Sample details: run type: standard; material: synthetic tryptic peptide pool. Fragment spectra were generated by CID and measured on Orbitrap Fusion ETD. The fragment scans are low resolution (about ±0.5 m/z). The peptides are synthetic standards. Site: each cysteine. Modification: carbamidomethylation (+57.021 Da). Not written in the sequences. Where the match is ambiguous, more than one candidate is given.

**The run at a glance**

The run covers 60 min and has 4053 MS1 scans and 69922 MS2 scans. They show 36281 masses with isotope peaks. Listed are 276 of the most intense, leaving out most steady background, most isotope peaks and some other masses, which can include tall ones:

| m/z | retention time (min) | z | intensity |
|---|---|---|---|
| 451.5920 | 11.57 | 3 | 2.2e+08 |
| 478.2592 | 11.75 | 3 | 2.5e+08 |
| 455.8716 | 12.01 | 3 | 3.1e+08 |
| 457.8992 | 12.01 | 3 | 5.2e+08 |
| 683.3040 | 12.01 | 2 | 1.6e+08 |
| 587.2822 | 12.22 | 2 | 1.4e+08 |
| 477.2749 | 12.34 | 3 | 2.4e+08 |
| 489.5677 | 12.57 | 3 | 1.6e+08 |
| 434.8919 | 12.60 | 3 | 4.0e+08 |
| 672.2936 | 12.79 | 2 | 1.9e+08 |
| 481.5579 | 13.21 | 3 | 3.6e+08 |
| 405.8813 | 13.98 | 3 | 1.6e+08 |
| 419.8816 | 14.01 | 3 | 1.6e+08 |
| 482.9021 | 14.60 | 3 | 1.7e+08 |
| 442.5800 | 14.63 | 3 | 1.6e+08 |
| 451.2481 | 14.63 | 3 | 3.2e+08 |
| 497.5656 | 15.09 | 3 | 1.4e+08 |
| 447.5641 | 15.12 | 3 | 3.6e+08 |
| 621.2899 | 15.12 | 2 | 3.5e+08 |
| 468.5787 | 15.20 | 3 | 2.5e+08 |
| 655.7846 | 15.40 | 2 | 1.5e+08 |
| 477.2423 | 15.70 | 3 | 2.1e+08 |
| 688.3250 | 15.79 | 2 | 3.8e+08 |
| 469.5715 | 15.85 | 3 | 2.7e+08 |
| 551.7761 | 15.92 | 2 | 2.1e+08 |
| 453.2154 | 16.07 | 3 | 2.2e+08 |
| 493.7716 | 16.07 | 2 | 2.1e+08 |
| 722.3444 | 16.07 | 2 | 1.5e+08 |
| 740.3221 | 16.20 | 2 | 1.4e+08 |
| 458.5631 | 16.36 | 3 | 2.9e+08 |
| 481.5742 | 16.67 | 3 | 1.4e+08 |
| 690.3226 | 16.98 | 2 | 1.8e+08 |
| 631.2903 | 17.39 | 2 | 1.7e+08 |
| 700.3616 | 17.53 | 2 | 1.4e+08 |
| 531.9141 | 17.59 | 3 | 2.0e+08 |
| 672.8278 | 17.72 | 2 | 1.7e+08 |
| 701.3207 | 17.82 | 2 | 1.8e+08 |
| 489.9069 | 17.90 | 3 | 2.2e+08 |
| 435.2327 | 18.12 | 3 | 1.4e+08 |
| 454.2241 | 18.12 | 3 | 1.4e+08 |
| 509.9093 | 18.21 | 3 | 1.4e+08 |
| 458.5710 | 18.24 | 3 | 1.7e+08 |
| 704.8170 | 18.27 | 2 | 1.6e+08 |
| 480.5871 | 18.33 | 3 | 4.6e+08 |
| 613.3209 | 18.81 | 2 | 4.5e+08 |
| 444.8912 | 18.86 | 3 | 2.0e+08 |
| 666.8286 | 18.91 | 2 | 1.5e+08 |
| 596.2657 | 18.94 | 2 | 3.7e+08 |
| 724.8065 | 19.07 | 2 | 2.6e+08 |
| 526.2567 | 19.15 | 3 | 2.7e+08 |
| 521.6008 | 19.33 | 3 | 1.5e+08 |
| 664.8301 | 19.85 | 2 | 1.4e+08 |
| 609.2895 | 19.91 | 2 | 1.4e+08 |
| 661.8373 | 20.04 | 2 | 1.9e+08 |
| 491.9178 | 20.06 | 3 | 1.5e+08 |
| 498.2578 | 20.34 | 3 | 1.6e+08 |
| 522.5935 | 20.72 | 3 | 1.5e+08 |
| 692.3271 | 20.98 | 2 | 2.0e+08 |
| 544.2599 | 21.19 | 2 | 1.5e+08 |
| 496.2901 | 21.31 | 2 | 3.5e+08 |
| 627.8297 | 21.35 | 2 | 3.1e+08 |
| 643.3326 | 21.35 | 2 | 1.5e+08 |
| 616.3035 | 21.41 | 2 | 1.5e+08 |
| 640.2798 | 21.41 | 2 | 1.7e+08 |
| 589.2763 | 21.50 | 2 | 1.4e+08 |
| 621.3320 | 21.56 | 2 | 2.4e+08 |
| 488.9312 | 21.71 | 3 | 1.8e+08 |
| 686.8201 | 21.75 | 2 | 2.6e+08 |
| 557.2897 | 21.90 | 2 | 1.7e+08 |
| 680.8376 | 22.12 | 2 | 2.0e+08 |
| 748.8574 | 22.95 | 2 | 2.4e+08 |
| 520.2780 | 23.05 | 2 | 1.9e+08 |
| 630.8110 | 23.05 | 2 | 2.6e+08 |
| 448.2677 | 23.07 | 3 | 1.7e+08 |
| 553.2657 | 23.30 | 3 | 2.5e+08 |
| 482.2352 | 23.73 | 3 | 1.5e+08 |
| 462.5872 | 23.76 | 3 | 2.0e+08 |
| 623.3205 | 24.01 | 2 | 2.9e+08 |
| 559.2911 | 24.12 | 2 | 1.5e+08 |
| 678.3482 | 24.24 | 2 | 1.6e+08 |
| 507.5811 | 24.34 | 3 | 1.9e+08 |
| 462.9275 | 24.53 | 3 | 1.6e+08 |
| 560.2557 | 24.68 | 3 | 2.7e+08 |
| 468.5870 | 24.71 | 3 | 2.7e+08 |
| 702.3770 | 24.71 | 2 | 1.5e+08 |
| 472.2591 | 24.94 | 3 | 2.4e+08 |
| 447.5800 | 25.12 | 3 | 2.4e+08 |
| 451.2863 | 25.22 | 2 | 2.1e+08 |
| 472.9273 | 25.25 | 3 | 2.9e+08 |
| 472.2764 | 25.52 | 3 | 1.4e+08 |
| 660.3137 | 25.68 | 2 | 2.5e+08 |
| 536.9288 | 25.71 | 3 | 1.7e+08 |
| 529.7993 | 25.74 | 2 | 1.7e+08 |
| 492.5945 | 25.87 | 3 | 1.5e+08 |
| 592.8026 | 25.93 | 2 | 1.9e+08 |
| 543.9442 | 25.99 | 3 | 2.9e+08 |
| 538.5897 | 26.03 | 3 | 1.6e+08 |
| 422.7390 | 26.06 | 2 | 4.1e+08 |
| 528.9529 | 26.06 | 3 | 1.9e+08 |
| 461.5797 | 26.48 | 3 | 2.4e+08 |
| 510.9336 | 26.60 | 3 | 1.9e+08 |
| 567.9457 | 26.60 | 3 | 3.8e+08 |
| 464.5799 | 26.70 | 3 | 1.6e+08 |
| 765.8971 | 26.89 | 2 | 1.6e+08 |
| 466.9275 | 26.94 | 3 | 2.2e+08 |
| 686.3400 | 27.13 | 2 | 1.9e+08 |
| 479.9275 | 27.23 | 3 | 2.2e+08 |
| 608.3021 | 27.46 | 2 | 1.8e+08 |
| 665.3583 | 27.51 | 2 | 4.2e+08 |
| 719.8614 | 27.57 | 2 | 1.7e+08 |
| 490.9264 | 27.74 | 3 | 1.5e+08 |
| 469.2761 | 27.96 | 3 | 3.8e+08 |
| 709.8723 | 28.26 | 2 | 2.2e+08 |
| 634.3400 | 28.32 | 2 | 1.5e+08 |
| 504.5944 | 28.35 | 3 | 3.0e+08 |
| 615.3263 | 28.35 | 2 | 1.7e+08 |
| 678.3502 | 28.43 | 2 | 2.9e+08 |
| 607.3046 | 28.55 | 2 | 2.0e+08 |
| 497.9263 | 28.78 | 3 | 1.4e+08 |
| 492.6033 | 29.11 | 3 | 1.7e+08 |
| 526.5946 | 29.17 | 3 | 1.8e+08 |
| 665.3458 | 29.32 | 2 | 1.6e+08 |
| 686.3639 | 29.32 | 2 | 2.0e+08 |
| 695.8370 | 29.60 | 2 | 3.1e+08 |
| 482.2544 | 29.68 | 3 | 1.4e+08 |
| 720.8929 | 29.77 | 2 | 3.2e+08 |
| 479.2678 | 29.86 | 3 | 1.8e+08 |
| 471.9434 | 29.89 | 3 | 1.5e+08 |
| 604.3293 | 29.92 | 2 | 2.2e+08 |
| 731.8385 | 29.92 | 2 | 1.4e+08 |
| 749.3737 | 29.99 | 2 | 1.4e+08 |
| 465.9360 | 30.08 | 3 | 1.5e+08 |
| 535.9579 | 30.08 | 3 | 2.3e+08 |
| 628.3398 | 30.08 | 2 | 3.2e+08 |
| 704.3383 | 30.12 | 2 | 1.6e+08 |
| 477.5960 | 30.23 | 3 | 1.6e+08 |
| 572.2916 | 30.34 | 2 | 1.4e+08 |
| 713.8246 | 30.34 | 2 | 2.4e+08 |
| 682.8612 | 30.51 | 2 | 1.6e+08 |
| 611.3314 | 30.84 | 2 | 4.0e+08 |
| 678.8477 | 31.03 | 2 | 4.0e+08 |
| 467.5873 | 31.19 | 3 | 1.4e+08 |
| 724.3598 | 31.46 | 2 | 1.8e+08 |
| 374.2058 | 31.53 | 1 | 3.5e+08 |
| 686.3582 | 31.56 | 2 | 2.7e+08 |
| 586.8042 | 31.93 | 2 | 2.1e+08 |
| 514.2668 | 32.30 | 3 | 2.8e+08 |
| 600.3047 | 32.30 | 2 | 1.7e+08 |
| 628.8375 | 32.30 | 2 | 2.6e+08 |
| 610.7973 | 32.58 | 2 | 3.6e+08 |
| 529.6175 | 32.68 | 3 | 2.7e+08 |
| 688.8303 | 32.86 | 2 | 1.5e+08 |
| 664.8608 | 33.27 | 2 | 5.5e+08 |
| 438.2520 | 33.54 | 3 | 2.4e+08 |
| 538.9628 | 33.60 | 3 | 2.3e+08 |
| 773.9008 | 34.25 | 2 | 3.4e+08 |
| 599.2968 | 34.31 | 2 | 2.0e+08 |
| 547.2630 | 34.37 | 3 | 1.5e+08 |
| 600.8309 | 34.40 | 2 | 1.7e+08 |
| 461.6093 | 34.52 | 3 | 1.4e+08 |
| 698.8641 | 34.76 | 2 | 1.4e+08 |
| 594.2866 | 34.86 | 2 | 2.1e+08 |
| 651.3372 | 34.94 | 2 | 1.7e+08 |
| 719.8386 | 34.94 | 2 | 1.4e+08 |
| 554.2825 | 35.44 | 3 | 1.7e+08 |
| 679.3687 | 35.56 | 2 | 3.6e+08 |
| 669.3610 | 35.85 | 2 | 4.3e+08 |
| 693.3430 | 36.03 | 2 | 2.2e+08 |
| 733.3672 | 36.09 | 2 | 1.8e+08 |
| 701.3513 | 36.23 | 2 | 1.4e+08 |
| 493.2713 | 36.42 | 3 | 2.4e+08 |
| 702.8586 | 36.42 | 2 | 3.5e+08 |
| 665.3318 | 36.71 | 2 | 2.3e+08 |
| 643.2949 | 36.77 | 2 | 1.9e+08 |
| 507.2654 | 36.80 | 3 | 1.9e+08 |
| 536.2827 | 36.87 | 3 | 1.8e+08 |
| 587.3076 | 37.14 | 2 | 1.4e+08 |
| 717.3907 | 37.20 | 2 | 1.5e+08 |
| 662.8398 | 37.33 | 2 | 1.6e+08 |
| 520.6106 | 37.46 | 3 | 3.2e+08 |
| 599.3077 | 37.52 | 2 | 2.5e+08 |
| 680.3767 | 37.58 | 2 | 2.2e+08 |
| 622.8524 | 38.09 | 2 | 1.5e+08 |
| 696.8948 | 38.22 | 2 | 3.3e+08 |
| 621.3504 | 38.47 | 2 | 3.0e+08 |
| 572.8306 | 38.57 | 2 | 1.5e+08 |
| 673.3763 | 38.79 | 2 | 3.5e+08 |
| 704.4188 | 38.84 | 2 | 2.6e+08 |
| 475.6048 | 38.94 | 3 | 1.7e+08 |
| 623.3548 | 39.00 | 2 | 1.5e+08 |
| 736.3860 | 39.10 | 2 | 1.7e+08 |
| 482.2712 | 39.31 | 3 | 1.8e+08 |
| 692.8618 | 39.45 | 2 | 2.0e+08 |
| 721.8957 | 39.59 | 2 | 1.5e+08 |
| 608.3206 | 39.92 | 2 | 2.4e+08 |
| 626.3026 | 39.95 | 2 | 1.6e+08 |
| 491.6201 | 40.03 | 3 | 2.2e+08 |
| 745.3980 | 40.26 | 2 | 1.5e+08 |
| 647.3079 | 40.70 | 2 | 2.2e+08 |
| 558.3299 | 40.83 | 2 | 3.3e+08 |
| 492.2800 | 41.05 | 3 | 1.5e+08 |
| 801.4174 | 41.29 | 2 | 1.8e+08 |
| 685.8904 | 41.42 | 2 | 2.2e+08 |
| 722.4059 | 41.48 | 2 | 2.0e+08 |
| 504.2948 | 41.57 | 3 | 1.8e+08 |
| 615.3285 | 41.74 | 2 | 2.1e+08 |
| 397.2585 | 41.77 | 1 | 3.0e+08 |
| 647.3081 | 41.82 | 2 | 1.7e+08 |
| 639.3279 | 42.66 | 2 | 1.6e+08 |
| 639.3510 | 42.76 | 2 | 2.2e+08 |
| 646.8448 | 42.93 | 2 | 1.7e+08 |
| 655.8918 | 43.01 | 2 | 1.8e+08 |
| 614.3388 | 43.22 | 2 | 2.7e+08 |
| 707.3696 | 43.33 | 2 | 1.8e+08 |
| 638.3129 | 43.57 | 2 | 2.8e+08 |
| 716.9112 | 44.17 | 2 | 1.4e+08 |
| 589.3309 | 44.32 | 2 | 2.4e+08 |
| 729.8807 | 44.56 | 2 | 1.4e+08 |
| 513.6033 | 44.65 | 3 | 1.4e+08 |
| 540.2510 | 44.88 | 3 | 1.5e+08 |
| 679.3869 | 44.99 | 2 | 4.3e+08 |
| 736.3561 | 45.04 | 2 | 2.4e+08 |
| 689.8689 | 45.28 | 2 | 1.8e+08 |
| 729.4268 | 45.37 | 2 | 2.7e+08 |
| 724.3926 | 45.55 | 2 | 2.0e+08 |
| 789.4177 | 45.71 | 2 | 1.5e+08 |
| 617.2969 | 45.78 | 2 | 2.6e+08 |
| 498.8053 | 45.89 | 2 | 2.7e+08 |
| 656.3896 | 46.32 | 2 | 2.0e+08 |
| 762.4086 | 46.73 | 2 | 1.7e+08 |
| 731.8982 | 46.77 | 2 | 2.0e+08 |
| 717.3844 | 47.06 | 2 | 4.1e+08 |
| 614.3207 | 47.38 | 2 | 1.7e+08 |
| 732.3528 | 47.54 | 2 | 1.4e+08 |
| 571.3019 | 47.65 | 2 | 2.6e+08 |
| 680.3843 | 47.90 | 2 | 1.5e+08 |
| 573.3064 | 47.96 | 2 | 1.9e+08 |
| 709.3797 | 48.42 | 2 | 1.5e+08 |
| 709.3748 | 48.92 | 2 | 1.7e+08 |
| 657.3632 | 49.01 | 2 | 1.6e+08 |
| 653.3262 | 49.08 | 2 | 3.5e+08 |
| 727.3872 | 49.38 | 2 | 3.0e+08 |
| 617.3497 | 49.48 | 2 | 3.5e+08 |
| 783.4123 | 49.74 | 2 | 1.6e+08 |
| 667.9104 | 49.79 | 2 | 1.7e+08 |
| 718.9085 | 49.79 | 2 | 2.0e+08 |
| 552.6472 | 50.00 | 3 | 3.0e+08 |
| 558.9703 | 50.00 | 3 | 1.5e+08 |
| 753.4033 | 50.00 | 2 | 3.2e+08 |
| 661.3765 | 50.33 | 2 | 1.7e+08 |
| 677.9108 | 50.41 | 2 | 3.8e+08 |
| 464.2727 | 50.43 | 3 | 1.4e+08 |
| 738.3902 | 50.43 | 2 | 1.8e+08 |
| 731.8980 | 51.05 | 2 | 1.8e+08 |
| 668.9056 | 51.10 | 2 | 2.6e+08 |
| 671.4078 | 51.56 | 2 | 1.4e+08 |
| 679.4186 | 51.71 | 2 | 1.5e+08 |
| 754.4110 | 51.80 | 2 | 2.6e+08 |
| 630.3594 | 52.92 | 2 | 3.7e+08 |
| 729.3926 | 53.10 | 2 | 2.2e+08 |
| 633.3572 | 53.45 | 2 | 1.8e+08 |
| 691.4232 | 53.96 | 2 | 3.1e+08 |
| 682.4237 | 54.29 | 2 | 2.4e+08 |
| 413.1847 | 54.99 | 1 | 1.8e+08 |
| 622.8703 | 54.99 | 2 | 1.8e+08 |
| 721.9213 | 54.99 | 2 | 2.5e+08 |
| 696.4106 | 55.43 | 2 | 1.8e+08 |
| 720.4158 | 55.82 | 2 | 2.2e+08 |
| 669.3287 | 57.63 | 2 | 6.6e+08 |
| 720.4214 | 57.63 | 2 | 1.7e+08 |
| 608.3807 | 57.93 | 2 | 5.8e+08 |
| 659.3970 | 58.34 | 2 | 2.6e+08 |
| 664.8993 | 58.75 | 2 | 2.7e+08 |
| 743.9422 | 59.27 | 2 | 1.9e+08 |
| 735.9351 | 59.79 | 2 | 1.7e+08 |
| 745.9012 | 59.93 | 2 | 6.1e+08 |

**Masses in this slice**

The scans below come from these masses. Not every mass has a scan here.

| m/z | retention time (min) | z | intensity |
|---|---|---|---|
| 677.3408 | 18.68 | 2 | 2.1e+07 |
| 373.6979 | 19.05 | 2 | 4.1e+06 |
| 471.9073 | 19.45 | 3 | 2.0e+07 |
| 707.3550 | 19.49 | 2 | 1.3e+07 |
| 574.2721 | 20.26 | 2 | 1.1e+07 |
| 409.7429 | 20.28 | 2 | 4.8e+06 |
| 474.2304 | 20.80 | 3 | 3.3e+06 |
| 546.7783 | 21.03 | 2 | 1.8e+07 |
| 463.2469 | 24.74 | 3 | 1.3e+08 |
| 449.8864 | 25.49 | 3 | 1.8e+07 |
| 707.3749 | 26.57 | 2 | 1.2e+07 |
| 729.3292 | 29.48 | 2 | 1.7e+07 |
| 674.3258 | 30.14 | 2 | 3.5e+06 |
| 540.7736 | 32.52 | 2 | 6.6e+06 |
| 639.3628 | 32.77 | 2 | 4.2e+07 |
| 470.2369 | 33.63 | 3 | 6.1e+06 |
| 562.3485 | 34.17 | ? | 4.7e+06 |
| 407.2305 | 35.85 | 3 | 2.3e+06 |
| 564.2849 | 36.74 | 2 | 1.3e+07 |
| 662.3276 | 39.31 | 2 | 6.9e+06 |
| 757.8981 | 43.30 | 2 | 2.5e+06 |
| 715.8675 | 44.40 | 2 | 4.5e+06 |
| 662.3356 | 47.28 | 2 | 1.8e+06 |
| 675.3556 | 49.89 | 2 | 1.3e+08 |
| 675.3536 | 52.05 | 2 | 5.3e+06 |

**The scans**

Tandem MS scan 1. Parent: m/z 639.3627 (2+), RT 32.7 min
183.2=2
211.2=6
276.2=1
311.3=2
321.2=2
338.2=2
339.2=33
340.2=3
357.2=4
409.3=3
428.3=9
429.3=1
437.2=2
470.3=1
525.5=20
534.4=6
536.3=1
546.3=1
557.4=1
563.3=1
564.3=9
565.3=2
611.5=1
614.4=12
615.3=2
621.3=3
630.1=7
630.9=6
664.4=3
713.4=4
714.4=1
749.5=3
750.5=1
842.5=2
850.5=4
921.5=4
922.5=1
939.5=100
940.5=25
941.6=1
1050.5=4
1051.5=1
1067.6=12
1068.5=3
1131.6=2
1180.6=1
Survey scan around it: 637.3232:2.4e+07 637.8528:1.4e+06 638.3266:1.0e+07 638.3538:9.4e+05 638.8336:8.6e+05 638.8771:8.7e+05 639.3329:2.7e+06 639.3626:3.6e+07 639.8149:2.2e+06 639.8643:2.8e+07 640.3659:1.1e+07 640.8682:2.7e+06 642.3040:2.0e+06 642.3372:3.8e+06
Peak annotations: y3+ +PLK 357.2 | y4+ +A 428.3 | y5+ +E 557.4 | y6+ +G 614.4 | y7+ +V 713.4 | y9+ +PE 939.5 | y10+ +Q 1067.6 | y10++ 534.4 | b2+ +PL 211.2 | b3+ +Q 339.2 | b6+ +PEV 664.4 | b8+ +GE 850.5 | b11+ +APL 1131.6 | y10-NH3+ 1050.5 | y10-H2O++ 525.5 | b3-H2O+ 321.2 | a2+ 183.2 | a3+ 311.3 | y4+ isotope 429.3 | y6+ isotope 615.3 | y7+ isotope 714.4 | y9+ isotope 940.5 | y10-NH3+ isotope 1051.5 | y10+ isotope 1068.5
Top candidate: PLQPEVGEAPLK
Match confidence: high, 99%

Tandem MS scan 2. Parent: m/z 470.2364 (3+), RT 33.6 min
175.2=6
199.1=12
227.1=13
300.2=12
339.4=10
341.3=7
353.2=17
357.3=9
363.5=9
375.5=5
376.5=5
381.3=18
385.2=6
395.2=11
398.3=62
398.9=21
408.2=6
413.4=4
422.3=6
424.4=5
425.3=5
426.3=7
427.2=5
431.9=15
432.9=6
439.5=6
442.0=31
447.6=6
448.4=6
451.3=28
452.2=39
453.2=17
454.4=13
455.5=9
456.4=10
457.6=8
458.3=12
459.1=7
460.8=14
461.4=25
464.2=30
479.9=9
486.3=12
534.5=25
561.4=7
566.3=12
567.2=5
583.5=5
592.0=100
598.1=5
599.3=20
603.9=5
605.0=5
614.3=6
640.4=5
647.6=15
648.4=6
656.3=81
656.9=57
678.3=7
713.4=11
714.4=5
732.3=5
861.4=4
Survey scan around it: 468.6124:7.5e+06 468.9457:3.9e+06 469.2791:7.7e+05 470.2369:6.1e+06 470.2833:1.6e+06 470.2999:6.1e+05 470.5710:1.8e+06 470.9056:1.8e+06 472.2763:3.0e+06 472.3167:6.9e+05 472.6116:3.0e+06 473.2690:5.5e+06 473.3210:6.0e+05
Peak annotations: y1+ +R 175.2 | y3+ +YL 451.3 | y4+ +D 566.3 | y5+ +F 713.4 | y5++ 357.3 | y7++ +PT 456.4 | y8++ +R 534.5 | y9++ +D 592.0 | y9+++ 395.2 | y10++ +E 656.3 | b2+ +PE 227.1 | b7++ 422.3 | b8++ +D 479.9 | b9++ +Y 561.4 | y6-H2O++ 398.9 | b6-H2O+ 678.3 | a2+ 199.1 | parent-H2O+++ 464.2 | y4+ isotope 567.2 | y5+ isotope 714.4
Top candidate: PEDRPTFDYLR
Match confidence: high, 99%

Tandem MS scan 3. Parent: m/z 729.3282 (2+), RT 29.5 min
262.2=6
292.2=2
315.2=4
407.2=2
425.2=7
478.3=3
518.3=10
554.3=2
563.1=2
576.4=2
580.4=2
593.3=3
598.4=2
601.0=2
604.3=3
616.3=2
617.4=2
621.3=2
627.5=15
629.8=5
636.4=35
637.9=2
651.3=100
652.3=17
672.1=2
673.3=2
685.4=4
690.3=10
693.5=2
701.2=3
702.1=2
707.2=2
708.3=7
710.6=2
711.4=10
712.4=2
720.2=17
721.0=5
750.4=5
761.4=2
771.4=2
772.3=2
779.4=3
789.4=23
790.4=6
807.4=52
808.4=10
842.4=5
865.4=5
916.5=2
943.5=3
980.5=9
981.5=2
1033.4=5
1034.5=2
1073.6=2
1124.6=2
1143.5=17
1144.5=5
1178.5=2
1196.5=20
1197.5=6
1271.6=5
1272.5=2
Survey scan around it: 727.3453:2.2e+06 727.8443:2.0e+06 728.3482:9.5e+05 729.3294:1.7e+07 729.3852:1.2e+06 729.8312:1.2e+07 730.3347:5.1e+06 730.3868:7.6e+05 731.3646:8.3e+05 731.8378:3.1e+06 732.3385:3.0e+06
Peak annotations: y2+ +KD 262.2 | y3+ +Y 425.2 | y4+ +E 554.3 | y5+ +P 651.3 | y6+ +V 750.4 | y7+ +D 865.4 | y8+ +D 980.5 | y9+ +Y 1143.5 | y10+ +Q 1271.6 | y10++ 636.4 | b3+ +SVQ 315.2 | b4+ +Y 478.3 | b5+ +D 593.3 | b6+ +D 708.3 | b7+ +V 807.4 | b9+ +PE 1033.4 | b10+ +Y 1196.5 | y3-H2O+ 407.2 | y10-H2O++ 627.5 | b6-H2O+ 690.3 | b7-H2O+ 789.4 | b10-H2O+ 1178.5 | a7+ 779.4 | parent-H2O++ 720.2 | y5+ isotope 652.3 | b7+ isotope 808.4 | y8+ isotope 981.5 | b9+ isotope 1034.5 | y9+ isotope 1144.5 | b10+ isotope 1197.5 | y10+ isotope 1272.5
Top candidate: SVQYDDVPEYKD
Match confidence: high, 99%

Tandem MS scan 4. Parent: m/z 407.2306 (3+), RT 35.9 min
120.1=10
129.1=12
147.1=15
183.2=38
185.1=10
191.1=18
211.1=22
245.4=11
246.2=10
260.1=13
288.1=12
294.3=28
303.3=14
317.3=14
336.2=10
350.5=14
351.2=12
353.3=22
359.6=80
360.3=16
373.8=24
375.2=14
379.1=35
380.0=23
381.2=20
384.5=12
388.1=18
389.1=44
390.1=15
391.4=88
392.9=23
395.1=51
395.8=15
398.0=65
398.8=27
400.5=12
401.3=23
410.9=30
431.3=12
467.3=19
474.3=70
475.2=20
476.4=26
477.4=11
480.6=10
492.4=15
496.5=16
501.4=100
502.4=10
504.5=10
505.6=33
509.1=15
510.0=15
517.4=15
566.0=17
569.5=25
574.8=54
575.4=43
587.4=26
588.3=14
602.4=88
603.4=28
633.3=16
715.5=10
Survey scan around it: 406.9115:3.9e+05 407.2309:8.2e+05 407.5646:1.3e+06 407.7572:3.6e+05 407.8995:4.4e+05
Peak annotations: y1+ +K 147.1 | y2+ +L 260.1 | y3+ +V 359.6 | y4+ +D 474.3 | y5+ +L 587.4 | y5++ 294.3 | y8++ +REE 501.4 | y9++ +F 574.8 | b3+ +AFR 375.2 | b5+ +EE 633.3 | b5++ 317.3 | b6++ +L 373.8 | b7++ +D 431.3 | y1-H2O+ 129.1 | a2+ 191.1 | imm(F) 120.1 | y4+ isotope 475.2
Top candidate: AFREELDVLK
Match confidence: high, 99%

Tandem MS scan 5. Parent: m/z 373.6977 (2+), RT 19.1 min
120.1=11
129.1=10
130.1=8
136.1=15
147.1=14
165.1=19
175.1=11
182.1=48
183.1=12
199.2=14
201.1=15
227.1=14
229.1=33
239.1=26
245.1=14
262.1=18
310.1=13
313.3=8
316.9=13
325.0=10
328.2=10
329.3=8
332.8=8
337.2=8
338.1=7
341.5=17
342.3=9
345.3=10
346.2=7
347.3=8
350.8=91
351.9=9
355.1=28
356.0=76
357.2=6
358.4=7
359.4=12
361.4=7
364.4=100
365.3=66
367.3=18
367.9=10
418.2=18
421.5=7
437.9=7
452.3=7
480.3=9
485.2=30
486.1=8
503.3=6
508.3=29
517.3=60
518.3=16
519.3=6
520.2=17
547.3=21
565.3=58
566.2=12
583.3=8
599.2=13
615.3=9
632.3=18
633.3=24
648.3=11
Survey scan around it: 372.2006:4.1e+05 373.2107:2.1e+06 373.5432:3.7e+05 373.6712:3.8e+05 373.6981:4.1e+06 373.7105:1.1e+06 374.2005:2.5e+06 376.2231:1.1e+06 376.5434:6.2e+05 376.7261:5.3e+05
Peak annotations: y1+ +Y 182.1 | y2+ +G 239.1 | y5+ +HGS 520.2 | y6+ +I 633.3 | b2+ +II 227.1 | b5+ +HGS 508.3 | b6+ +G 565.3 | y6-H2O+ 615.3 | b6-H2O+ 547.3 | a2+ 199.2 | parent-H2O++ 364.4 | imm(Y) 136.1 | b6+ isotope 566.2
Top candidate: IIHGSGY
Match confidence: high, 98%

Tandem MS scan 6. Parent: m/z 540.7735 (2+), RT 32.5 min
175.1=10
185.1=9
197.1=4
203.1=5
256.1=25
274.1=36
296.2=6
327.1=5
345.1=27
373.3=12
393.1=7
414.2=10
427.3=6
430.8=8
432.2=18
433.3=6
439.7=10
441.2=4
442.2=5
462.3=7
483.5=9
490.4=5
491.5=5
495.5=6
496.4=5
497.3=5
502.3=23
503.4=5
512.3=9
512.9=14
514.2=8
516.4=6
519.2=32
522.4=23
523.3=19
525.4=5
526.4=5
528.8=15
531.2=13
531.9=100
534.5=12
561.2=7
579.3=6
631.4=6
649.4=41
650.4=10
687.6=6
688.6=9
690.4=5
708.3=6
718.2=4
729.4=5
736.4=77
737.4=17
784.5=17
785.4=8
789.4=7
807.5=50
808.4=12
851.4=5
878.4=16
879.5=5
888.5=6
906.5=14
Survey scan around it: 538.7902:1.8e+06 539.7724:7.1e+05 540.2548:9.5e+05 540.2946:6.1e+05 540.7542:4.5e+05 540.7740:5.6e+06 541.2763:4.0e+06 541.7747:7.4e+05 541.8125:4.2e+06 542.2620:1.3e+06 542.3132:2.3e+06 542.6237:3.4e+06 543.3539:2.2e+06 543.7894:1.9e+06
Peak annotations: y3+ +VVR 373.3 | y4+ +E 502.3 | y5+ +F 649.4 | y6+ +S 736.4 | y7+ +A 807.5 | y8+ +A 878.4 | y8++ 439.7 | y9++ +S 483.5 | b2+ +DS 203.1 | b4+ +AA 345.1 | b5+ +S 432.2 | b6+ +F 579.3 | b7+ +E 708.3 | b9+ +VV 906.5 | y5-H2O+ 631.4 | y8-H2O++ 430.8 | b2-H2O+ 185.1 | b3-H2O+ 256.1 | b4-H2O+ 327.1 | b5-H2O+ 414.2 | b6-H2O+ 561.2 | b7-H2O+ 690.4 | b9-H2O+ 888.5 | y1+ or a2+ 175.1 | b3+ or y2+ 274.1 | parent-H2O++ 531.9 | b5+ isotope 433.3 | y4+ isotope 503.4 | y5+ isotope 650.4 | y6+ isotope 737.4 | y7+ isotope 808.4 | y8+ isotope 879.5
Top candidate: DSAASFEVVR
Match confidence: high, 99%

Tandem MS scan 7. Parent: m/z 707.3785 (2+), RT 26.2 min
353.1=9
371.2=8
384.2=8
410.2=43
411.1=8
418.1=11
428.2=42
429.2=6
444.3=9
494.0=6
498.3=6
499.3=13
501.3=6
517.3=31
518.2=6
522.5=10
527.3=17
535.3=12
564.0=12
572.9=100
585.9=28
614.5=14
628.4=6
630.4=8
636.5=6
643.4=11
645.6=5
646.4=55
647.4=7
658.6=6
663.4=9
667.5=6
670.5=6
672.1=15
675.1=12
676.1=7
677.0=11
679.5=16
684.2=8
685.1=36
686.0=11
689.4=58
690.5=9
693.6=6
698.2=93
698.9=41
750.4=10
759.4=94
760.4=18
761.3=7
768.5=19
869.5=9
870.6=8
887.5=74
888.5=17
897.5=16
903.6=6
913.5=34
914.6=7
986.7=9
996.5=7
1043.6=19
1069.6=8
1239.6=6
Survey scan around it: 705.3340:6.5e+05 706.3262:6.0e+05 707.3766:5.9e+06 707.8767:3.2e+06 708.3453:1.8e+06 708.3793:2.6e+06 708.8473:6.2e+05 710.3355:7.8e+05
Peak annotations: y3+ +NER 418.1 | y4+ +V 517.3 | y5+ +E 646.4 | y6+ +L 759.4 | y7+ +K 887.5 | y7++ 444.3 | y8+ +V 986.7 | y8++ 494.0 | y9+ +G 1043.6 | y9++ 522.5 | y10++ +T 572.9 | y11++ +D 630.4 | b4+ 371.2 | b5+ +G 428.2 | b6+ +V 527.3 | b8+ +KL 768.5 | b9+ +E 897.5 | b10+ +V 996.5 | b12+ +NE 1239.6 | y5-H2O+ 628.4 | y10-H2O++ 564.0 | b4-H2O+ 353.1 | b5-H2O+ 410.2 | b8-H2O+ 750.4 | y7-H2O+ or a9+ 869.5 | parent-H2O++ 698.2 | b5-H2O+ isotope 411.1 | b5+ isotope 429.2 | y4+ isotope 518.2 | y5+ isotope 647.4 | y6+ isotope 760.4 | y7+ isotope 888.5
Top candidate: [+26.0157]-AGDTGVKLEVNER
Match confidence: fairly high, 85%

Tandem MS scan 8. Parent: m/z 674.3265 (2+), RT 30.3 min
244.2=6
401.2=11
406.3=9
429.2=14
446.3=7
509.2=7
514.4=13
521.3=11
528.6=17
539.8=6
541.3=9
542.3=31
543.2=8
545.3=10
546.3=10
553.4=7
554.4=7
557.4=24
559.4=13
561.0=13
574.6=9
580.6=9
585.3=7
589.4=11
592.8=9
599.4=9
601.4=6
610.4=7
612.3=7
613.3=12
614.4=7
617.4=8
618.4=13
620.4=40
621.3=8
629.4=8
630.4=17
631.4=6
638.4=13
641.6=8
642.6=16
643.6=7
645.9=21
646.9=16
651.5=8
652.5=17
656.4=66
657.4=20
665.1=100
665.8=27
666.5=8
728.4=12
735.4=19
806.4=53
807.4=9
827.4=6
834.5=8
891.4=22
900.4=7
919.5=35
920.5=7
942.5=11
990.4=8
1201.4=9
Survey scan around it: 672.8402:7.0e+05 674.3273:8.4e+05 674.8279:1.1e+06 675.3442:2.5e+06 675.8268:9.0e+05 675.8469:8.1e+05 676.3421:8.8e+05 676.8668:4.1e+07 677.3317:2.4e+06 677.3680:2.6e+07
Peak annotations: y3+ +CVK 406.3 | y4+ +D 521.3 | y5+ +V 620.4 | y6+ +D 735.4 | y7+ +A 806.4 | y8+ +L 919.5 | y10++ +GH 557.4 | y11++ +A 592.8 | b4+ 429.2 | b5+ +L 542.3 | b6+ +A 613.3 | b7+ +D 728.4 | b8+ +V 827.4 | b9+ +D 942.5 | b11+ +CV 1201.4 | b11++ 601.4 | a4+ 401.2 | a5+ 514.4 | a6+ 585.3 | parent-H2O++ 665.1 | b5+ isotope 543.2 | y5+ isotope 621.3 | y7+ isotope 807.4 | y8+ isotope 920.5
Top candidate: YAGHLADVDCVK
Match confidence: high, 99%

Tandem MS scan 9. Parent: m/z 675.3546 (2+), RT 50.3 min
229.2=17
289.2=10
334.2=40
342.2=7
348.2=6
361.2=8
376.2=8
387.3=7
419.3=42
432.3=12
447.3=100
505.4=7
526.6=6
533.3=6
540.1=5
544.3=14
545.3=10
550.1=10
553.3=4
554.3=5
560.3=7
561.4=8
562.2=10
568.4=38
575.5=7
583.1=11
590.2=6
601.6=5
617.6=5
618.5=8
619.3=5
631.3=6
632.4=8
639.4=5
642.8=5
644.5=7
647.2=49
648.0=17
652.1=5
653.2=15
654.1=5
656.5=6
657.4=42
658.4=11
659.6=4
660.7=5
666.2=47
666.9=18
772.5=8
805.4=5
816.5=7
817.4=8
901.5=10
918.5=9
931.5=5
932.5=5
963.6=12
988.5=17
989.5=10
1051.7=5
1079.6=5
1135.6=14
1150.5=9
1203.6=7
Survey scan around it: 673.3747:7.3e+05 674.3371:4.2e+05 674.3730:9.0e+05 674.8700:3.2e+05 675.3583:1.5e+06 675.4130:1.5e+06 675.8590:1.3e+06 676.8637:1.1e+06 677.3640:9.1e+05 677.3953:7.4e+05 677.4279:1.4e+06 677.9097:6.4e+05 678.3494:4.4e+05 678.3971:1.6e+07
Peak annotations: y3+ +DVK 361.2 | y4+ +A 432.3 | y5+ +L 545.3 | y6+ +L 658.4 | y7+ +N 772.5 | y8+ +E 901.5 | y9+ +S 988.5 | y10+ +F 1135.6 | y10++ 568.4 | b7+ 805.4 | b8+ +L 918.5 | b9+ +A 989.5 | b11+ +DV 1203.6 | y2-NH3+ 229.2 | b5-H2O+ 560.3 | a3+ 334.2 | parent-H2O++ 666.2 | y6+ isotope 659.6
Top candidate: DVFSENLLADVK
Match confidence: high, 99%

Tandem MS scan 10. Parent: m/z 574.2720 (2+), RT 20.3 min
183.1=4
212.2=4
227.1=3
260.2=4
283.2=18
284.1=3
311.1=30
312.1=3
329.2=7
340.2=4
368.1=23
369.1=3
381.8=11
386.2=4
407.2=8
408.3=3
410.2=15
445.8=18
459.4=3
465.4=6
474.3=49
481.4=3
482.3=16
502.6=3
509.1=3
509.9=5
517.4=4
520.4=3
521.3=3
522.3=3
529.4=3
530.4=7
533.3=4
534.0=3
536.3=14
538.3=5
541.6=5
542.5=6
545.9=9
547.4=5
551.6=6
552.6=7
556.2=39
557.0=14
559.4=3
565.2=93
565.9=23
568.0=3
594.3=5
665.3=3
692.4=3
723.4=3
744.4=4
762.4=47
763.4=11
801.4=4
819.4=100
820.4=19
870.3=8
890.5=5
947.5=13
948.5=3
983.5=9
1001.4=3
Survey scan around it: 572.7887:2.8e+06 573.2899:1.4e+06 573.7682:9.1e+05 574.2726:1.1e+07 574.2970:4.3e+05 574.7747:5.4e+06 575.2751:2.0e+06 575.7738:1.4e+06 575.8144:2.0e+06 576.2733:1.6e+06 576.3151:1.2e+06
Peak annotations: y2+ +LK 260.2 | y3+ +M[+15.9949] 407.2 | y4+ +E 536.3 | y5+ +E 665.3 | y6+ +P 762.4 | y6++ 381.8 | y7+ +G 819.4 | y7++ 410.2 | y8+ +A 890.5 | y8++ 445.8 | y9+ +G 947.5 | y9++ 474.3 | b4+ 329.2 | b5+ +G 386.2 | b10+ 1001.4 | y6-H2O+ 744.4 | y7-H2O+ 801.4 | b2-H2O+ 183.1 | b4-H2O+ 311.1 | b5-H2O+ 368.1 | b7-H2O+ 594.3 | b8-H2O+ 723.4 | b9-H2O+ 870.3 | b10-H2O+ 983.5 | parent-H2O++ 565.2 | b5-H2O+ isotope 369.1 | y3+ isotope 408.3 | y6+ isotope 763.4 | y7+ isotope 820.4 | y9+ isotope 948.5
Top candidate: EAGAGPEEM[+15.9949]LK
Match confidence: high, 99%

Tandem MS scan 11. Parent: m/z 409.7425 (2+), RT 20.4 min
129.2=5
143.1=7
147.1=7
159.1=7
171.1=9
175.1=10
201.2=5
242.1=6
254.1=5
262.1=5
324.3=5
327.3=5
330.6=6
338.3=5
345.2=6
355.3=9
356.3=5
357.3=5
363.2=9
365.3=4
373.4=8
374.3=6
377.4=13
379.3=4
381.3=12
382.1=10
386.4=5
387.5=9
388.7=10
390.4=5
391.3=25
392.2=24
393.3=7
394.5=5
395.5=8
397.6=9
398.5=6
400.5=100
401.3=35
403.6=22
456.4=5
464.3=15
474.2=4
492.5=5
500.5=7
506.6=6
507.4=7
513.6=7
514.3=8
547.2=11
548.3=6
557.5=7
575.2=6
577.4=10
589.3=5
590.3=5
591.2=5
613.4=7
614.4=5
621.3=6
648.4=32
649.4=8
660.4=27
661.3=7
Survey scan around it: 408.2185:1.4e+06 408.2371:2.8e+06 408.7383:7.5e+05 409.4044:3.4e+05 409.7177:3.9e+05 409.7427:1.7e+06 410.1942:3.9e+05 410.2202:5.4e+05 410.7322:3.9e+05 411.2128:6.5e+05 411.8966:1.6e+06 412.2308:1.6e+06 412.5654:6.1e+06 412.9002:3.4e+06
Peak annotations: y1+ +R 175.1 | y2+ +S 262.1 | y3+ +T 363.2 | y4+ +T 464.3 | y5+ +L 577.4 | y6+ +A 648.4 | b2+ +AV 171.1 | b3+ +A 242.1 | b4+ +L 355.3 | b5+ +T 456.4 | b6+ +T 557.5 | y3-H2O+ 345.2 | a2+ 143.1 | a4+ 327.3 | parent-H2O++ 400.5 | y6+ isotope 649.4
Top candidate: AVALTTSR
Match confidence: high, 99%

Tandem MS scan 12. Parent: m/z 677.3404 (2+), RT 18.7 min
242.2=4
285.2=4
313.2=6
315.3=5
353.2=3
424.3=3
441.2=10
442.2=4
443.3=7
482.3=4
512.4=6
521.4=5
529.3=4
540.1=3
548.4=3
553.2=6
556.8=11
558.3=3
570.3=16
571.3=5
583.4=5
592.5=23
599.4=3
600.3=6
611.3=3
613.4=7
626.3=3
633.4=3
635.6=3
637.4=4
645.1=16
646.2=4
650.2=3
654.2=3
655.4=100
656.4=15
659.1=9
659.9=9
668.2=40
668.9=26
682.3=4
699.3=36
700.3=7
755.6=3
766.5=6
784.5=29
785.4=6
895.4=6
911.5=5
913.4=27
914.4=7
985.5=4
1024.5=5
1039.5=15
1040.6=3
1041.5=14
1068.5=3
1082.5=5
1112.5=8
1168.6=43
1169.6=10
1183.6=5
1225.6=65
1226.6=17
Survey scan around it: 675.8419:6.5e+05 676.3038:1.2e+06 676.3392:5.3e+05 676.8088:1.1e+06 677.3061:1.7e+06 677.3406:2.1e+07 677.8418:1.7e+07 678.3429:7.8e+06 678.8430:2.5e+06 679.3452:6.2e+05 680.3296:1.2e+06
Peak annotations: -
Top candidate: no confident match

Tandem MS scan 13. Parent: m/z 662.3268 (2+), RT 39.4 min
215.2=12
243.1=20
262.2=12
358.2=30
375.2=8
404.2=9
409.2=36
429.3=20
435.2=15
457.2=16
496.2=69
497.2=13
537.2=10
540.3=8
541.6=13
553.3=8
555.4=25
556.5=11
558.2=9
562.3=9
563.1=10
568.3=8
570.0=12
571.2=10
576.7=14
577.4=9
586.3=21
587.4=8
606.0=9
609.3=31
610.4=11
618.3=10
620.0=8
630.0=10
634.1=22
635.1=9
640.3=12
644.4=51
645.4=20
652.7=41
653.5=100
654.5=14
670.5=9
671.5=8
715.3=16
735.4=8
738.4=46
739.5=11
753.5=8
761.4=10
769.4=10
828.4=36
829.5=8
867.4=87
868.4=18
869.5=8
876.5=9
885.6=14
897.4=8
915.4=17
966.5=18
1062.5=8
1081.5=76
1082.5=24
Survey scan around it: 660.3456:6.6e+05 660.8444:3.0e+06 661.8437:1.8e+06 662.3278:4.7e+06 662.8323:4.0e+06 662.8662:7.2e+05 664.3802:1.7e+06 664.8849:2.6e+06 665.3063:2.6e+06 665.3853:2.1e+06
Peak annotations: y2+ +SR 262.2 | y3+ +F 409.2 | y4+ +S 496.2 | y5+ +L 609.3 | y6+ +E 738.4 | y7+ +E 867.4 | y8+ +V 966.5 | y9++ +L 540.3 | b3+ +EDL 358.2 | b4+ +V 457.2 | b5+ +E 586.3 | b6+ +E 715.3 | b7+ +L 828.4 | b8+ +S 915.4 | b9+ +F 1062.5 | b5-H2O+ 568.3 | b8-H2O+ 897.4 | a4+ 429.3 | parent-H2O++ 653.5 | y4+ isotope 497.2 | b5+ isotope 587.4 | y5+ isotope 610.4 | y6+ isotope 739.5 | b7+ isotope 829.5 | y7+ isotope 868.4
Top candidate: EDLVEELSFSR
Match confidence: high, 99%

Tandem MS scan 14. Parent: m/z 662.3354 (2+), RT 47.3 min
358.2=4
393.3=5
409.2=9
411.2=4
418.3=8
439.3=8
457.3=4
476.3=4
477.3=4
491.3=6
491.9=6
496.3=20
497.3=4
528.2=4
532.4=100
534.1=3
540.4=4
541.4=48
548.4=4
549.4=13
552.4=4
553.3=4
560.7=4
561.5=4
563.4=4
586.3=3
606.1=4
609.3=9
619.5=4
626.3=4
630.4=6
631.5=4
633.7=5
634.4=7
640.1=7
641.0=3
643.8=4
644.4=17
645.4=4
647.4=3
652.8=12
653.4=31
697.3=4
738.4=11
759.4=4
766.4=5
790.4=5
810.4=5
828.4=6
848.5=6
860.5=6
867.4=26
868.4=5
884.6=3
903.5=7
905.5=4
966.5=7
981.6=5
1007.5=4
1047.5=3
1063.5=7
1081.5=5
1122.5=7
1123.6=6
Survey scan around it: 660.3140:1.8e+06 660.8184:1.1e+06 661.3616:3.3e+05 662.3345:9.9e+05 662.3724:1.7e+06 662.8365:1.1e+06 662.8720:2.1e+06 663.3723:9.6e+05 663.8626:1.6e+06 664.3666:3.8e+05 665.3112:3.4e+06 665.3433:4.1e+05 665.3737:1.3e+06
Same precursor as scan 13, but 8 min later. Shared peaks include that scan's b5+, b7+, y3+, y4+, y5+, y6+, y7+ and y8+.
Peak annotations: y3+ +FSR 409.2 | y4+ +S 496.3 | y5+ +L 609.3 | y6+ +E 738.4 | y7+ +E 867.4 | y8+ +V 966.5 | b3+ +EDL 358.2 | b4+ +V 457.3 | b5+ +E 586.3 | b7+ +EL 828.4 | b4-H2O+ 439.3 | b6-H2O+ 697.3 | b7-H2O+ 810.4 | parent-H2O++ 653.4 | y4+ isotope 497.3 | y7+ isotope 868.4
Top candidate: EDLVEELSFSR
Match confidence: fairly high, 90%

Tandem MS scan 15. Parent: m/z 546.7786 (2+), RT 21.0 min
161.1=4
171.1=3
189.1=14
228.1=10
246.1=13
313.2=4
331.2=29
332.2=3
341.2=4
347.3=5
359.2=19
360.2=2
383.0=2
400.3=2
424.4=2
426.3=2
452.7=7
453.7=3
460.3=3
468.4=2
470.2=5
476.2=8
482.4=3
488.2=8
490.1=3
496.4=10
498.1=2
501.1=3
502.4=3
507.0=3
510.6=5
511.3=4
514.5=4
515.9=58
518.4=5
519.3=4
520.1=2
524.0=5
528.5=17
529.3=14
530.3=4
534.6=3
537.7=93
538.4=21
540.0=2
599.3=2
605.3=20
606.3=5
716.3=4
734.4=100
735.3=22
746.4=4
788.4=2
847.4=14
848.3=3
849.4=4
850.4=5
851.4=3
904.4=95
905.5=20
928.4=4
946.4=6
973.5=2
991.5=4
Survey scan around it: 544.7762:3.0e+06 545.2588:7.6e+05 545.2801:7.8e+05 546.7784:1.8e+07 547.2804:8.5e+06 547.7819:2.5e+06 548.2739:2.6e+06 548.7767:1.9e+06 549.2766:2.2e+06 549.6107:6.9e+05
Peak annotations: y3+ +TVK 347.3 | y4+ +E 476.2 | y5+ +E 605.3 | y6+ +E 734.4 | y7+ +I 847.4 | y8+ +G 904.4 | y8++ 452.7 | y9+ +S 991.5 | y9++ 496.4 | b2+ +TS 189.1 | b4+ +GI 359.2 | b5+ +E 488.2 | b7+ +EE 746.4 | b9+ +TV 946.4 | y6-H2O+ 716.3 | y9-H2O+ 973.5 | b2-H2O+ 171.1 | b4-H2O+ 341.2 | b5-H2O+ 470.2 | b6-H2O+ 599.3 | b9-H2O+ 928.4 | a2+ 161.1 | a4+ 331.2 | a5+ 460.3 | y2-H2O+ or b3-H2O+ 228.1 | b3+ or y2+ 246.1 | parent-H2O++ 537.7 | b4+ isotope 360.2 | y5+ isotope 606.3 | y6+ isotope 735.3 | y7+ isotope 848.3 | y8+ isotope 905.5
Top candidate: TSGIEEETVK
Match confidence: high, 99%

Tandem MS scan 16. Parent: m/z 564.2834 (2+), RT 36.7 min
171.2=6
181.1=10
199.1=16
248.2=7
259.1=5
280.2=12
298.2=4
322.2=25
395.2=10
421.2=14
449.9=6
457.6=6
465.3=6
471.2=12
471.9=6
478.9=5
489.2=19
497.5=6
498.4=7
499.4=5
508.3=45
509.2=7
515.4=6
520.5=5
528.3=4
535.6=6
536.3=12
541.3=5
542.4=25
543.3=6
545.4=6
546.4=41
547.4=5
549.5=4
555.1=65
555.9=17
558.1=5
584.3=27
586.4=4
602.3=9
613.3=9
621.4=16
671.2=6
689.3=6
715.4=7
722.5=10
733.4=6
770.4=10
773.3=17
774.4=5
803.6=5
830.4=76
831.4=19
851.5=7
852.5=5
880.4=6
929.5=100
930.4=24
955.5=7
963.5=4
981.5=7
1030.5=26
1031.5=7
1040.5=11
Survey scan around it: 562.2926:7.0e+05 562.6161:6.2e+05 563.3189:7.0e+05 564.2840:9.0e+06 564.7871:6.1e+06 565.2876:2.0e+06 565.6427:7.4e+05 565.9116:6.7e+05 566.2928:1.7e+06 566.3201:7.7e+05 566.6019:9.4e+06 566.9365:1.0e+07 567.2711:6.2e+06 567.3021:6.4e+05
Peak annotations: y2+ +TK 248.2 | y3+ +F 395.2 | y4+ +F 542.4 | y5+ +A 613.3 | y6+ +C 773.3 | y7+ +G 830.4 | y8+ +V 929.5 | y8++ 465.3 | y9+ +T 1030.5 | b2+ +PT 199.1 | b3+ +V 298.2 | b6+ +GCA 586.4 | b7+ +F 733.4 | b8+ +F 880.4 | b9+ +T 981.5 | b2-H2O+ 181.1 | b3-H2O+ 280.2 | b7-H2O+ 715.4 | b9-H2O+ 963.5 | a2+ 171.2 | parent-H2O++ 555.1 | y4+ isotope 543.3 | y6+ isotope 774.4 | y7+ isotope 831.4 | y8+ isotope 930.4 | y9+ isotope 1031.5
Top candidate: PTVGCAFFTK
Match confidence: high, 99%

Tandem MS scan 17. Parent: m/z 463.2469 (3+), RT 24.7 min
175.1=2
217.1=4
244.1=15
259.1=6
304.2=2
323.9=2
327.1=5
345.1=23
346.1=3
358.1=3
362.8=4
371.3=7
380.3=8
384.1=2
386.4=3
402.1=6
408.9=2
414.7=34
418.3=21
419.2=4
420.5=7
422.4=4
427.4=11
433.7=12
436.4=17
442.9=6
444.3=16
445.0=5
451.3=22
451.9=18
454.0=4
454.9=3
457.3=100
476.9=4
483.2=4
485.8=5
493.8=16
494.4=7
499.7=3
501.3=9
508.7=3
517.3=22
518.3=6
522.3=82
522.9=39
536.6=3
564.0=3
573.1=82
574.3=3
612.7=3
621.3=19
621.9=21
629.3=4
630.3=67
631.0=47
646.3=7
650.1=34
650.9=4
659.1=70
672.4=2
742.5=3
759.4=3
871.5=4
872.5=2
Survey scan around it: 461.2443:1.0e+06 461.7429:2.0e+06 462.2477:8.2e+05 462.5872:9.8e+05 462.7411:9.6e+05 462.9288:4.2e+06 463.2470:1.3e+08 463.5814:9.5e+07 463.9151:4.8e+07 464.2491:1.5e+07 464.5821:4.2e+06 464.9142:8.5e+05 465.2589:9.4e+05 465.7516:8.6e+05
Relative to scan 7, the neutral mass is about 26.02 Da lighter. Shared peaks include that scan's y4+, y5+, y6+, y7++, y8++, y9++, y10++ and y11++. Moved by the same mass: that scan's b4+ to 345.1, b5+ to 402.1, b6+ to 501.3, b9+ to 871.5.
Peak annotations: y1+ +R 175.1 | y2+ +E 304.2 | y3+ +N 418.3 | y4+ +V 517.3 | y5+ +E 646.3 | y6+ +L 759.4 | y6++ 380.3 | y7++ +K 444.3 | y8++ +V 493.8 | y9++ +G 522.3 | y10++ +T 573.1 | y11++ +D 630.3 | y12++ +G 659.1 | b3+ +AGD 244.1 | b4+ +T 345.1 | b5+ +G 402.1 | b6+ +V 501.3 | b9+ +KLE 871.5 | b9++ 436.4 | y11-H2O++ 621.3 | b4-H2O+ 327.1 | b5-H2O+ 384.1 | b6-H2O+ 483.2 | b9-H2O++ 427.4 | parent-H2O+++ 457.3 | y3+ isotope 419.2 | y4+ isotope 518.3 | b9+ isotope 872.5
Top candidate: AGDTGVKLEVNER
Match confidence: high, 99%

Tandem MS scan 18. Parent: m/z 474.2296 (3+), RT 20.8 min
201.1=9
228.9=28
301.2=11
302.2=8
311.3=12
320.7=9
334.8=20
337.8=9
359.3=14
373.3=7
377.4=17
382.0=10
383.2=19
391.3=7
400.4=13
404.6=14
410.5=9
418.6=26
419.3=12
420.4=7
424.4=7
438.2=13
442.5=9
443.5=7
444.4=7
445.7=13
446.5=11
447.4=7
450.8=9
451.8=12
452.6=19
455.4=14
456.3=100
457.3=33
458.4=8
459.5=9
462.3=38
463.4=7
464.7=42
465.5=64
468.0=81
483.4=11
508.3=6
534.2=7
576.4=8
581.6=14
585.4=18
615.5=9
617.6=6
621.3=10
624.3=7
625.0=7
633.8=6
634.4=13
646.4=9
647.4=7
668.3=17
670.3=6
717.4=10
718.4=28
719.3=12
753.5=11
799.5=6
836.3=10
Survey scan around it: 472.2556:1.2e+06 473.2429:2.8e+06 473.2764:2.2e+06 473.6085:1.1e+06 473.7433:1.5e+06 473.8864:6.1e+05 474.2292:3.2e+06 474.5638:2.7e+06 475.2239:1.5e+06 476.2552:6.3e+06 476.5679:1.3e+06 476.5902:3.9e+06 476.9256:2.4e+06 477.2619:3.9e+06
Peak annotations: y3+ +LAR 359.3 | y4+ +P 456.3 | y4++ 228.9 | y5+ +E 585.4 | y7+ +PA 753.5 | y7++ 377.4 | y10++ +THC 576.4 | y11++ +D 633.8 | b5+ 508.3 | b6+ +C 668.3 | b6++ 334.8 | b7++ +P 383.2 | b8+ +A 836.3 | b8++ 418.6 | b9++ +E 483.4
Top candidate: [+26.0157]-AGDTHCPAEPLAR
Match confidence: medium, 80%

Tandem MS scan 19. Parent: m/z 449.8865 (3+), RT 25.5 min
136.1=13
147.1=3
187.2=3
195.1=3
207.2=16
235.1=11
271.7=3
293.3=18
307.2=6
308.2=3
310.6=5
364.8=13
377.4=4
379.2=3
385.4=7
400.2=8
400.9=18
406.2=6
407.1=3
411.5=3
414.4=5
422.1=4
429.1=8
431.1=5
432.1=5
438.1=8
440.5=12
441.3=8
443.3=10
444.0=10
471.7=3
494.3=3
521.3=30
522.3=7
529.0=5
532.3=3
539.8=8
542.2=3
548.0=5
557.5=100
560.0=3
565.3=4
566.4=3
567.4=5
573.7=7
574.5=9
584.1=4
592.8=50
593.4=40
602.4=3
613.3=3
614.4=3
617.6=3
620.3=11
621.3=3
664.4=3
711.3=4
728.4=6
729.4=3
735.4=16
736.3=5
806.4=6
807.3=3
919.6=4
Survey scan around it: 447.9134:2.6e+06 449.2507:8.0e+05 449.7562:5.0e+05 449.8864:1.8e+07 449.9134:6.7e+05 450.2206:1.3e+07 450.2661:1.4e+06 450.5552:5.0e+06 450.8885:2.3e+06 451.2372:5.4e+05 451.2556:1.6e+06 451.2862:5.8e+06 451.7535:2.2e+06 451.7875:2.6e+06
Same neutral mass as scan 8, at another charge, but 5 min earlier. Shared peaks include scan 8's y3+, y4+, y5+, y6+, y7+, y8+, y10++ and y11++.
Peak annotations: y1+ +K 147.1 | y3+ +CV 406.2 | y4+ +D 521.3 | y5+ +V 620.3 | y6+ +D 735.4 | y7+ +A 806.4 | y8+ +L 919.6 | y10++ +GH 557.5 | y11++ +A 592.8 | b2+ +YA 235.1 | b5+ +GHL 542.2 | b6+ +A 613.3 | b6++ 307.2 | b7+ +D 728.4 | b7++ 364.8 | b8++ +V 414.4 | b9++ +D 471.7 | a2+ 207.2 | parent-H2O+++ 444.0 | imm(Y) 136.1 | y4+ isotope 522.3 | y5+ isotope 621.3 | b7+ isotope 729.4 | y6+ isotope 736.3 | y7+ isotope 807.3
Top candidate: YAGHLADVDCVK
Match confidence: high, 99%

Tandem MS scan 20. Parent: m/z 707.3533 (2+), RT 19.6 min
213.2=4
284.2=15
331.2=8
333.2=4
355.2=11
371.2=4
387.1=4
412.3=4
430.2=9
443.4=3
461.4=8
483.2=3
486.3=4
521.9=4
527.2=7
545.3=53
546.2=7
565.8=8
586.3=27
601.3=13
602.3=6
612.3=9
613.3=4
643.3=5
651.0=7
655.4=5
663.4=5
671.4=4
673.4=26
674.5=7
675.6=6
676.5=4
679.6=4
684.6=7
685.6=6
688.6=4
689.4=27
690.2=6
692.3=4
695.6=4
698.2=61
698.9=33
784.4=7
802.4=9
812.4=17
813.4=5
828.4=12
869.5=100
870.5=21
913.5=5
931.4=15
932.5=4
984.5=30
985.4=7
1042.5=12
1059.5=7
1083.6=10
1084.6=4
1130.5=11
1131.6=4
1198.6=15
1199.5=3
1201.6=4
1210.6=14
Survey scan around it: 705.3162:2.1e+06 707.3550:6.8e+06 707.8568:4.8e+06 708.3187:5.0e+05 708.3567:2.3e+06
Peak annotations: y3+ +EGK 333.2 | y4+ +K 461.4 | y6+ +PD 673.4 | y7+ +E 802.4 | y8+ +E 931.4 | y9+ +Q 1059.5 | y10+ +A 1130.5 | y10++ 565.8 | y11+ +A 1201.6 | y11++ 601.3 | y12++ +V 651.0 | b2+ +[+42.0106]-AV 213.2 | b3+ +A 284.2 | b4+ +A 355.2 | b5+ +Q 483.2 | b6+ +E 612.3 | b11+ 1210.6 | y6-H2O+ 655.4 | y7-H2O+ 784.4 | y8-H2O+ 913.5 | y9-NH3+ 1042.5 | parent-H2O++ 698.2 | b6+ isotope 613.3 | y6+ isotope 674.5 | y8+ isotope 932.5 | y10+ isotope 1131.6
Top candidate: [+42.0106]-AVAAQEEPDKEGK
Match confidence: fairly high, 90%

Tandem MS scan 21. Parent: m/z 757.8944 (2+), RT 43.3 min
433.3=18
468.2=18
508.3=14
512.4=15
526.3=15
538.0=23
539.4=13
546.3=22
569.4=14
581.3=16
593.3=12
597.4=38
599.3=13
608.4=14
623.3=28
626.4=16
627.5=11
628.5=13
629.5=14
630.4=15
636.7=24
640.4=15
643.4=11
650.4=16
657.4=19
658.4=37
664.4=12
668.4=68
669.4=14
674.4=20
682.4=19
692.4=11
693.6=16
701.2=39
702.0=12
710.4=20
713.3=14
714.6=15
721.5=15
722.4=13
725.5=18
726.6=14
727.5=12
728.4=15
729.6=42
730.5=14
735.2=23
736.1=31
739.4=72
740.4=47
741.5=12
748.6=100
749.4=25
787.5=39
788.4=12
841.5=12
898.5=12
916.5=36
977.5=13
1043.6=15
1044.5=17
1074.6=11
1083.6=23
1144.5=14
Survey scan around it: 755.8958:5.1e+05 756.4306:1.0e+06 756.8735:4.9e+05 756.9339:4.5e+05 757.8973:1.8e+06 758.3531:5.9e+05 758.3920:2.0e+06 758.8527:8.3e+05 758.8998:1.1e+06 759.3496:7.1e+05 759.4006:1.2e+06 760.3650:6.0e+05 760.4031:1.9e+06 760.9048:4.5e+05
Peak annotations: y3+ +EER 433.3 | y4+ +L 546.3 | y5+ +Q 674.4 | y6+ +L 787.5 | y7+ +E 916.5 | y9+ +DL 1144.5 | y11++ +LQ 693.6 | b5+ 599.3 | b6+ +E 728.4 | b7+ +L 841.5 | y5-NH3+ 657.4 | y7-H2O+ 898.5 | b4-H2O+ 468.2 | b5-H2O+ 581.3 | b6-H2O+ 710.4 | parent-H2O++ 748.6 | y6+ isotope 788.4
Top candidate: ELQDLELQLEER
Match confidence: high, 99%

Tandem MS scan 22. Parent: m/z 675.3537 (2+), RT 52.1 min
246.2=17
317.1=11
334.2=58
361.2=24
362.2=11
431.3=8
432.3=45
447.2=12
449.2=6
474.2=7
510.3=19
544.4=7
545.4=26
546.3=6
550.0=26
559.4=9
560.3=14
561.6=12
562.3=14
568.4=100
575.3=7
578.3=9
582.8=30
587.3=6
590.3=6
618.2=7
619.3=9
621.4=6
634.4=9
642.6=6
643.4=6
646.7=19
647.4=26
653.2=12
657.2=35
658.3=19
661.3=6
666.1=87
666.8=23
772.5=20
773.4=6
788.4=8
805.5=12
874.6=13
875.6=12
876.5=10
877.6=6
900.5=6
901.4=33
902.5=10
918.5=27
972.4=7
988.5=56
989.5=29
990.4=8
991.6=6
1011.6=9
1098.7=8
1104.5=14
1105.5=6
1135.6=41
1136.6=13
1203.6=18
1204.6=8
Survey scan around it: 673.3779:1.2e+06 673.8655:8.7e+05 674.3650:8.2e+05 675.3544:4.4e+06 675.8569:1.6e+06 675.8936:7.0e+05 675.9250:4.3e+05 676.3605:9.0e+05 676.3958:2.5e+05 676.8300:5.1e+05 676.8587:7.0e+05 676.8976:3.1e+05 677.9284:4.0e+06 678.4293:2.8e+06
Same precursor as scan 9, but 2 min later. Shared peaks include that scan's y3+, y4+, y5+, y7+, y8+, y9+, y10+ and y10++.
Peak annotations: y2+ +VK 246.2 | y3+ +D 361.2 | y4+ +A 432.3 | y5+ +L 545.4 | y7+ +NL 772.5 | y8+ +E 901.4 | y9+ +S 988.5 | y10+ +F 1135.6 | y10++ 568.4 | b3+ +DVF 362.2 | b4+ +S 449.2 | b5+ +E 578.3 | b7+ +NL 805.5 | b8+ +L 918.5 | b10+ +AD 1104.5 | b11+ +V 1203.6 | y10-H2O++ 559.4 | b4-H2O+ 431.3 | b5-H2O+ 560.3 | b7-NH3+ 788.4 | b8-H2O+ 900.5 | b9-NH3+ 972.4 | a3+ 334.2 | parent-H2O++ 666.1 | y5+ isotope 546.3 | y7+ isotope 773.4 | y8+ isotope 902.5 | b10+ isotope 1105.5 | y10+ isotope 1136.6 | b11+ isotope 1204.6
Top candidate: DVFSENLLADVK
Match confidence: high, 99%

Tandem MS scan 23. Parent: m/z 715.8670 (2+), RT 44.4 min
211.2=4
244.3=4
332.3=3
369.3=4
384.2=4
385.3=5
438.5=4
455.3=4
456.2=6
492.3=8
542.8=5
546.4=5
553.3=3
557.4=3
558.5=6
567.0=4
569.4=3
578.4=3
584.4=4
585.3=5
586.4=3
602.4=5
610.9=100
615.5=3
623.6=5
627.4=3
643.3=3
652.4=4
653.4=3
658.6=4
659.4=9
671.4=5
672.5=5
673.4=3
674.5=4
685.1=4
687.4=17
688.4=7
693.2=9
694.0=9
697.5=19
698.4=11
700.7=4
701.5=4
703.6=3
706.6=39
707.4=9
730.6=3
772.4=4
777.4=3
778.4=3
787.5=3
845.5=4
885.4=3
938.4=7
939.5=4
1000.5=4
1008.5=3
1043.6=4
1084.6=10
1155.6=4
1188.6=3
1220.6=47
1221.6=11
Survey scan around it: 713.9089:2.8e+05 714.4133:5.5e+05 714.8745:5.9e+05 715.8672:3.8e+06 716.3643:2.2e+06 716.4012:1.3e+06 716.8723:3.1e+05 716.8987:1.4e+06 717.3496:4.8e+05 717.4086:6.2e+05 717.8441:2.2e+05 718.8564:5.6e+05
Peak annotations: y3+ +ANK 332.3 | y5+ +DV 546.4 | y6+ +L 659.4 | y8+ +DA 845.5 | y9+ +Y 1008.5 | y11+ +PD 1220.6 | y11++ 610.9 | b2+ +[+26.0157]-LA 211.2 | b7+ 772.4 | b8+ +L 885.4 | b9+ +D 1000.5 | parent-H2O++ 706.6 | y11+ isotope 1221.6
Top candidate: [+26.0157]-LAPDYDALDVANK
Match confidence: medium, 80%

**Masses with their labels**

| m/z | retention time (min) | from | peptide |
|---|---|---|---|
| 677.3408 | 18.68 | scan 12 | no label |
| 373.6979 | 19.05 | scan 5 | IIHGSGY |
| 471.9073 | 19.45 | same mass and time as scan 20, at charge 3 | [+42.0106]-AVAAQEEPDKEGK |
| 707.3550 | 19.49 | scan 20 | [+42.0106]-AVAAQEEPDKEGK |
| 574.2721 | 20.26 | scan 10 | EAGAGPEEM[+15.9949]LK |
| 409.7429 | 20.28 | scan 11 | AVALTTSR |
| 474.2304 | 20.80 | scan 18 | [+26.0157]-AGDTHCPAEPLAR (uncertain) |
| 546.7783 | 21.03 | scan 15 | TSGIEEETVK |
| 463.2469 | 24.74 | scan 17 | AGDTGVKLEVNER |
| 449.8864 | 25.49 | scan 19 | YAGHLADVDCVK |
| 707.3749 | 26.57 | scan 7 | [+26.0157]-AGDTGVKLEVNER |
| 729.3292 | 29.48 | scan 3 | SVQYDDVPEYKD |
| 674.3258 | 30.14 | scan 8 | YAGHLADVDCVK |
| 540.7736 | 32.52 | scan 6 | DSAASFEVVR |
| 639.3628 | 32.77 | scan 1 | PLQPEVGEAPLK |
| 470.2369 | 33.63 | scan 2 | PEDRPTFDYLR |
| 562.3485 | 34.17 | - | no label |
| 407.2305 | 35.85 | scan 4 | AFREELDVLK |
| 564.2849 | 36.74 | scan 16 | PTVGCAFFTK |
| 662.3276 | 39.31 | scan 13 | EDLVEELSFSR |
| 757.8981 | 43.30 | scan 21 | ELQDLELQLEER |
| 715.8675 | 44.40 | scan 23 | [+26.0157]-LAPDYDALDVANK (uncertain) |
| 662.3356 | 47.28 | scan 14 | EDLVEELSFSR |
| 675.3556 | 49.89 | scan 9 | DVFSENLLADVK |
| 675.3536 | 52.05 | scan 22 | DVFSENLLADVK |